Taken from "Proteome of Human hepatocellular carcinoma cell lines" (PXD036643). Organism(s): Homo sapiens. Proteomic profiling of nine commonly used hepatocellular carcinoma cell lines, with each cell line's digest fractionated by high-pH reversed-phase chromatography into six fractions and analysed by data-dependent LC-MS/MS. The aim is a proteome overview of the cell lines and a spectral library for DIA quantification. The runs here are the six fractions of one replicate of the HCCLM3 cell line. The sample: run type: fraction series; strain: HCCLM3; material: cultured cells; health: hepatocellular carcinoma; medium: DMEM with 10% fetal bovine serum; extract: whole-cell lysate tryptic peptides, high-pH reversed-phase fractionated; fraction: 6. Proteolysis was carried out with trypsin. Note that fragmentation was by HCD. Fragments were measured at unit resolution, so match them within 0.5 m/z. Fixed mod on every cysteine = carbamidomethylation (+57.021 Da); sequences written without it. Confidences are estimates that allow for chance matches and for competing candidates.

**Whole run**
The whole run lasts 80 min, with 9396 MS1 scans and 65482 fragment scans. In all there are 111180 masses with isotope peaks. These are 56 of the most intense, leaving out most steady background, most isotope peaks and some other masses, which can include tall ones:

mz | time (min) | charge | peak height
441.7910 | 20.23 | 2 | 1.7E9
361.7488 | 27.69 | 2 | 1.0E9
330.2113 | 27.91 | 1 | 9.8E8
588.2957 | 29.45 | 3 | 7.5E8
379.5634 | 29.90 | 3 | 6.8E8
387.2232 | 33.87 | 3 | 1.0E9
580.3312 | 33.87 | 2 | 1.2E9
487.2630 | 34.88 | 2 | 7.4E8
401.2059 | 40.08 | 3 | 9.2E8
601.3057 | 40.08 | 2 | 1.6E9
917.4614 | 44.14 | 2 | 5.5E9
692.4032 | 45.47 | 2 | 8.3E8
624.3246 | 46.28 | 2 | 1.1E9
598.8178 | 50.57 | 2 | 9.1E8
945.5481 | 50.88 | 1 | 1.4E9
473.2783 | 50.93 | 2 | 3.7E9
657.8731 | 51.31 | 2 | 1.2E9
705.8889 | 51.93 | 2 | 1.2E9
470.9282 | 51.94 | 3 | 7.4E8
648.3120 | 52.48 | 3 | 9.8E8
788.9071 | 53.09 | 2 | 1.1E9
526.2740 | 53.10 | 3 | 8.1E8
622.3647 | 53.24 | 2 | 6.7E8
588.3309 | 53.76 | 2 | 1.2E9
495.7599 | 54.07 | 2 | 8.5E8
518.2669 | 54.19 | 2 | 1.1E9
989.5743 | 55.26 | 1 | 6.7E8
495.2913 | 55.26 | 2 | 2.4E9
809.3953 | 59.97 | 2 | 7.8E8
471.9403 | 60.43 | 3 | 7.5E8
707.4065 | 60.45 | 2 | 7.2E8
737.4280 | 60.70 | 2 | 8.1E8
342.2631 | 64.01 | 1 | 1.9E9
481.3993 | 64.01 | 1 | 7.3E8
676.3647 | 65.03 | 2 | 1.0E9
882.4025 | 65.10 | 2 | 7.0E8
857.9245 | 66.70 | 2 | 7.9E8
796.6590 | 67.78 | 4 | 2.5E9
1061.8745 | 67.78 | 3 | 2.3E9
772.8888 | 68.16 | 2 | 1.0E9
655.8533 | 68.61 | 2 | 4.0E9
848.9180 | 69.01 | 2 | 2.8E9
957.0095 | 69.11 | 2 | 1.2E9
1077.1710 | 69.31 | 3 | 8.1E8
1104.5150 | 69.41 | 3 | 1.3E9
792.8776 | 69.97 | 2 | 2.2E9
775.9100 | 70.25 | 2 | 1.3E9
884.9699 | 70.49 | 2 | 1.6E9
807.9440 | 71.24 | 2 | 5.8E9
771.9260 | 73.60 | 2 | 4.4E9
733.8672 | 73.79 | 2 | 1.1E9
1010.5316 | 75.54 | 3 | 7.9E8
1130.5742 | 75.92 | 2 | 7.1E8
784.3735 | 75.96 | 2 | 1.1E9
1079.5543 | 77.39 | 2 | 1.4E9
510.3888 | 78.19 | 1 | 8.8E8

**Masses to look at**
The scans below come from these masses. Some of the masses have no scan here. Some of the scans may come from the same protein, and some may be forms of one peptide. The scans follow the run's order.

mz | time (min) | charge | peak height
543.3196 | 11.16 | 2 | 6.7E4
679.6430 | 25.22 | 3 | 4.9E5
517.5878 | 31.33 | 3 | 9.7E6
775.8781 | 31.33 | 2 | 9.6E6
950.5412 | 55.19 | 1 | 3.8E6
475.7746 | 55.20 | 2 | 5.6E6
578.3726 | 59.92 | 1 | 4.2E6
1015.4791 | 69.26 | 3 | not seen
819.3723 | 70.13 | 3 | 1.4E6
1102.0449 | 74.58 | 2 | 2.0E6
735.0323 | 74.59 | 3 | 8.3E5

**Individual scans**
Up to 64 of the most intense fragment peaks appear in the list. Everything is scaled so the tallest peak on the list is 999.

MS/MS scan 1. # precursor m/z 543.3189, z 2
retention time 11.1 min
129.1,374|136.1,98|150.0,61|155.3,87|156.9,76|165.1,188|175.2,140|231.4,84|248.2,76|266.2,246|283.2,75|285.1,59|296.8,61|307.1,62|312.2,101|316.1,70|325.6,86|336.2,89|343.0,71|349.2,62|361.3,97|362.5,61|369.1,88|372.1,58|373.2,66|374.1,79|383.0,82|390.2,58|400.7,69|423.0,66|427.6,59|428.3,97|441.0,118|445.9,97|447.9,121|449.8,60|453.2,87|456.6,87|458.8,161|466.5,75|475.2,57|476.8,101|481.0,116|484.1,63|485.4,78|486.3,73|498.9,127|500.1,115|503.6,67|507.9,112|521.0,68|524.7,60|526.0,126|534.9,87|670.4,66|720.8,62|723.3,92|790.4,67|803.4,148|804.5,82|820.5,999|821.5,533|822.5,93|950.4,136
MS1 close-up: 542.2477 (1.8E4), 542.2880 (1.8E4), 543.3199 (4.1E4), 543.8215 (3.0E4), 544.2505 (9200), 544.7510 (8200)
Peak identities: y7 820.5, y7 iso1 821.5, b2 266.2, y7-NH3 803.4, y1 175.2, y2 312.2, y6 723.3, y3 383.0, y7-NH3 iso1 804.5, b2-H2O 248.2
Rank 1: HKPNLIAHR (0.99)

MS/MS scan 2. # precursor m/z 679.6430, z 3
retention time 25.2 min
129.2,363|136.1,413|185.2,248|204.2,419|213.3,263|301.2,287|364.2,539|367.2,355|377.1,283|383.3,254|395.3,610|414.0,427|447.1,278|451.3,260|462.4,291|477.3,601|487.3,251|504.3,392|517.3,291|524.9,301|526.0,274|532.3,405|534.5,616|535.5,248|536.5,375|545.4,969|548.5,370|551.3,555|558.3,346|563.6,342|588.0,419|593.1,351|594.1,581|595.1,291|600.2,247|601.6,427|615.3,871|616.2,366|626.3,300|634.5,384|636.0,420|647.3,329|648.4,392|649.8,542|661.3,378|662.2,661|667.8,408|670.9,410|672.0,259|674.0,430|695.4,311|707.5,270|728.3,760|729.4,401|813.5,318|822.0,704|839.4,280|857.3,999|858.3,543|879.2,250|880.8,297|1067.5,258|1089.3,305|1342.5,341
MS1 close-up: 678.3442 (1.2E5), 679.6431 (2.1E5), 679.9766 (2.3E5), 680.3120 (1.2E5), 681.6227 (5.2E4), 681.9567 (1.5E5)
Peak identities: no assignments
Rank 1: no peptide assigned

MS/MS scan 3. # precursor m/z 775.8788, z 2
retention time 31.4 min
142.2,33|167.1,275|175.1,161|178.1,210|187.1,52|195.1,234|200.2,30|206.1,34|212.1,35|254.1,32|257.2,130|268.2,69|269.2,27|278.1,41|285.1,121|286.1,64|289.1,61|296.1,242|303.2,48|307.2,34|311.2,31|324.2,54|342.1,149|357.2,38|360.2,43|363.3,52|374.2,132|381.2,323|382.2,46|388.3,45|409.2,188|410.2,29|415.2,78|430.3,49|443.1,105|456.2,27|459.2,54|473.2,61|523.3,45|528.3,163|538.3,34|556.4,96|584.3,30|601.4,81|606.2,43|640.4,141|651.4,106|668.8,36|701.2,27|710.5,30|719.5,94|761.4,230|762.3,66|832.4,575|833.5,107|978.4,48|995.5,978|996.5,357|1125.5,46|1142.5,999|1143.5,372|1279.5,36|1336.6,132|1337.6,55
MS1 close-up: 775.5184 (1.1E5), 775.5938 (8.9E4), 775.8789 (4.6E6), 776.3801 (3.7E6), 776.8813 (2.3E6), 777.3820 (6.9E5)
Peak identities: y9 1142.5, y8 995.5, y7 832.4, y9 iso1 1143.5, y8 iso1 996.5, y6++ or a4 381.2, y6 761.4, b4 409.2, a5 528.3, y1 175.1, y10++ 640.4, y11 1336.6, y3 374.2, y2-H2O 285.1, y7 iso1 833.5, b5 556.4, y12++ or b6 719.5, y5 601.4, y6 iso1 762.3, y4 473.2, y11 iso1 1337.6, a2 187.1, y8-NH3 978.4, y2 303.2, y9-NH3 1125.5, b6++ 360.2, y3-NH3 357.2, y11++ 668.8, y10 1279.5, b5-H2O 538.3, b3-H2O 254.1, y5-NH3 584.3, b4 iso1 410.2, y4-NH3 456.2
Rank 1: ITGHFYACQVAQR (0.99)

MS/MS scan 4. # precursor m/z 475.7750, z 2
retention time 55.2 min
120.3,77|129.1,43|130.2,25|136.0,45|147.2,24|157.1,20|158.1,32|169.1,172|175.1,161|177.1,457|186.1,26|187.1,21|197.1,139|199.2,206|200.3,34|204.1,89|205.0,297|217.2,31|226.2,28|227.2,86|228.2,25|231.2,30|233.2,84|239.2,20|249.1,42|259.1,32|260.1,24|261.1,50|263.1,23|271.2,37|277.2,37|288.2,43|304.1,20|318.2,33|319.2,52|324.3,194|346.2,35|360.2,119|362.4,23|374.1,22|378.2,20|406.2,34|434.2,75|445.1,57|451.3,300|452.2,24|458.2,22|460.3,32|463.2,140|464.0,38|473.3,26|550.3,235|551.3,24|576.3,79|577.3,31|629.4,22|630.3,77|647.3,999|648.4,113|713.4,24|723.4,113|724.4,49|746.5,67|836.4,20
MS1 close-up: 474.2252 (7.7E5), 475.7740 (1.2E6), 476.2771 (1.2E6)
Peak identities: y5 647.3, a2 177.1, y3 451.3, b2 205.0, y4 550.3, y5++ 324.3, y1 175.1, y5 iso1 648.4, y3-NH3 434.2, y6 746.5, Y immonium 136.0, y2 288.2, y2-NH3 271.2, y1-NH3 158.1, y3 iso1 452.2, y4 iso1 551.3, y5-H2O 629.4, b3 304.1, y1-H2O 157.1
Rank 1: GFVPVYLR (0.99)

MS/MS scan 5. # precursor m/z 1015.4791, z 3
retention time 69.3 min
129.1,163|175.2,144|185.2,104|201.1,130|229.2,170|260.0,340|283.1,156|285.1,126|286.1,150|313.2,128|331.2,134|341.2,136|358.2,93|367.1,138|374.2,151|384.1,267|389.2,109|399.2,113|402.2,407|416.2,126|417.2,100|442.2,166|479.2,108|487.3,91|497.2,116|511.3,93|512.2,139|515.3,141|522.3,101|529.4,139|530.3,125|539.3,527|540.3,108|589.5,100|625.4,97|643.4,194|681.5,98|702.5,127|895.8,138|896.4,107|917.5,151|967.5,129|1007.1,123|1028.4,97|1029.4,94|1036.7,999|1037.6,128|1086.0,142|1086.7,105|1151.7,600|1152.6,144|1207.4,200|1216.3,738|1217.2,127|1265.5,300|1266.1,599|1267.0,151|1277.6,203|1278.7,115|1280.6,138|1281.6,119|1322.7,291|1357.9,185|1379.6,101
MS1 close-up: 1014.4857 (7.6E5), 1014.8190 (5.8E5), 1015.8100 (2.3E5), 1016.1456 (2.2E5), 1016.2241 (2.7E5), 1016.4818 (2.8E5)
Peak identities: y21++ 1216.3, y10 1151.7, y5 539.3, b5 402.2, b3 260.0, y22++ 1265.5, b5-H2O 384.1, b13 1277.6, y24++ 1357.9, y4 442.2, y8 917.5, y10 iso1 1152.6, y1 175.2, b6 515.3, y11 1280.6, b4 331.2, a10 or y26+++ 967.5, b4-H2O 313.2, y6 702.5, y11 iso1 1281.6, b6-H2O 497.2, b13 iso1 1278.7, y5 iso1 540.3, b9 896.4, y5-NH3 522.3, y12 1379.6, a6 487.3
Rank 1: SGDAAIVEMVPGKPMCVESFSQYPPLGR and a sodium ion in place of a proton (+21.982 Da), position not fixed by the fragments (0.90)

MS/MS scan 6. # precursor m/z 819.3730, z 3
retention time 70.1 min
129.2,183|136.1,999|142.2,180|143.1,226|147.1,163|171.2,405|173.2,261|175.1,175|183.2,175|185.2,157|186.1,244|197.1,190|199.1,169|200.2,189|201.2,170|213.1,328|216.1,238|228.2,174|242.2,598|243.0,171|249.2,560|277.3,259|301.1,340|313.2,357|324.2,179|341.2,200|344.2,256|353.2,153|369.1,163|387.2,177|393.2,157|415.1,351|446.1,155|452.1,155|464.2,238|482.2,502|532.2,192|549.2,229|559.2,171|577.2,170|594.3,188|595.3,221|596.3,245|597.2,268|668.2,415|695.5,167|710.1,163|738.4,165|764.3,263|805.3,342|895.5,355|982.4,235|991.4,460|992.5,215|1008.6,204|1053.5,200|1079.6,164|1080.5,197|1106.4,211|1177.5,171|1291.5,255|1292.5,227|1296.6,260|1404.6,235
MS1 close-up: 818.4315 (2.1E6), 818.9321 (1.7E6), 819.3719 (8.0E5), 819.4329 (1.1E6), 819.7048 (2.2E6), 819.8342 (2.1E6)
Peak identities: Y immonium 136.1, a2 249.2, y3 482.2, y7 991.4, y5 668.2, y6 805.3, y4 597.2, b2 277.3, y10 1291.5, y3-H2O 464.2, y11 1404.6, a5 549.2, y10 iso1 1292.5, y7 iso1 992.5, y8 1106.4, y1 175.1, y9 1177.5, b5-H2O 559.2, b5 577.2, y12++ 738.4
Rank 1: IYDGQYLQALNADWHADCFR (0.99)

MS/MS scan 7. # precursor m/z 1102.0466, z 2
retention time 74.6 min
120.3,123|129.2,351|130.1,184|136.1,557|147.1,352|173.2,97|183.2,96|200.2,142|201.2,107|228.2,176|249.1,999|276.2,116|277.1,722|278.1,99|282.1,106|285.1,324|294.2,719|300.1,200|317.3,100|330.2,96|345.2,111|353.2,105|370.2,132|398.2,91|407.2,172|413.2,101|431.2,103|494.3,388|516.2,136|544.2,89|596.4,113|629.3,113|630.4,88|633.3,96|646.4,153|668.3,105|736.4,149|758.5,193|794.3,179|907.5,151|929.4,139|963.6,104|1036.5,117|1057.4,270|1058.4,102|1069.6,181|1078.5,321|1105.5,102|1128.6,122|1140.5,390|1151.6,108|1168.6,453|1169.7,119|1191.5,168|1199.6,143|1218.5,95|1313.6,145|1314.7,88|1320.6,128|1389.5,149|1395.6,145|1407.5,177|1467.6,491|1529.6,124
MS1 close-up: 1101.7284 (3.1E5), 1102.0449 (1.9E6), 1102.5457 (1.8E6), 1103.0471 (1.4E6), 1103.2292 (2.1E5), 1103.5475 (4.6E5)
Peak identities: a2 249.1, b2 277.1, y2 294.2, Y immonium 136.1, b14 1467.6, y4 494.3, y1 147.1, y1-H2O 129.2, y9 1057.4, y3 407.2, a6 646.4, y17++ 907.5, y6 736.4, y12 1313.6, y11 1199.6, y14 1529.6, y10 1128.6, y2-H2O 276.2, y9 iso1 1058.4, b5-NH3 544.2, y12 iso1 1314.7
Rank 1: LYIGNLSENAAPSDLESIFK, carrying a sodium ion in place of a proton (+21.982 Da) at an undetermined site (0.90)

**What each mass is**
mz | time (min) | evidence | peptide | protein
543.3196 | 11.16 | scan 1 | HKPNLIAHR | REPIN1
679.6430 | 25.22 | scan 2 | unlabelled | -
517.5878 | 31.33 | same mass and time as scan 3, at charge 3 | ITGHFYACQVAQR | IGF2BP3
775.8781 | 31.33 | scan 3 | ITGHFYACQVAQR | IGF2BP3
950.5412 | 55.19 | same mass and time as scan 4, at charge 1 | GFVPVYLR | NAT10
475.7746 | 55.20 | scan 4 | GFVPVYLR | NAT10
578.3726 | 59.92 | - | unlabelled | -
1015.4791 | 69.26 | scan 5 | SGDAAIVEMVPGKPMCVESFSQYPPLGR plus a sodium ion in place of a proton (+21.982 Da), site not determined | EEF1A2
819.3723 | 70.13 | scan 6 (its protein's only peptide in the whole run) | IYDGQYLQALNADWHADCFR | LIMK1 (rests on one peptide)
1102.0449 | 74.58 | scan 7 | LYIGNLSENAAPSDLESIFK and a sodium ion in place of a proton (+21.982 Da), position not fixed by the fragments | IGF2BP3
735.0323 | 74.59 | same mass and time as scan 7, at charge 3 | LYIGNLSENAAPSDLESIFK with a sodium ion in place of a proton (+21.982 Da) (unlocalised) | IGF2BP3

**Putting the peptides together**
- Scans 3 and 7: 2 peptides of Insulin-like growth factor 2 mRNA-binding protein 3 (IGF2BP3, O00425). These scans cover residues 4-23 and 539-551 of its 579 residues.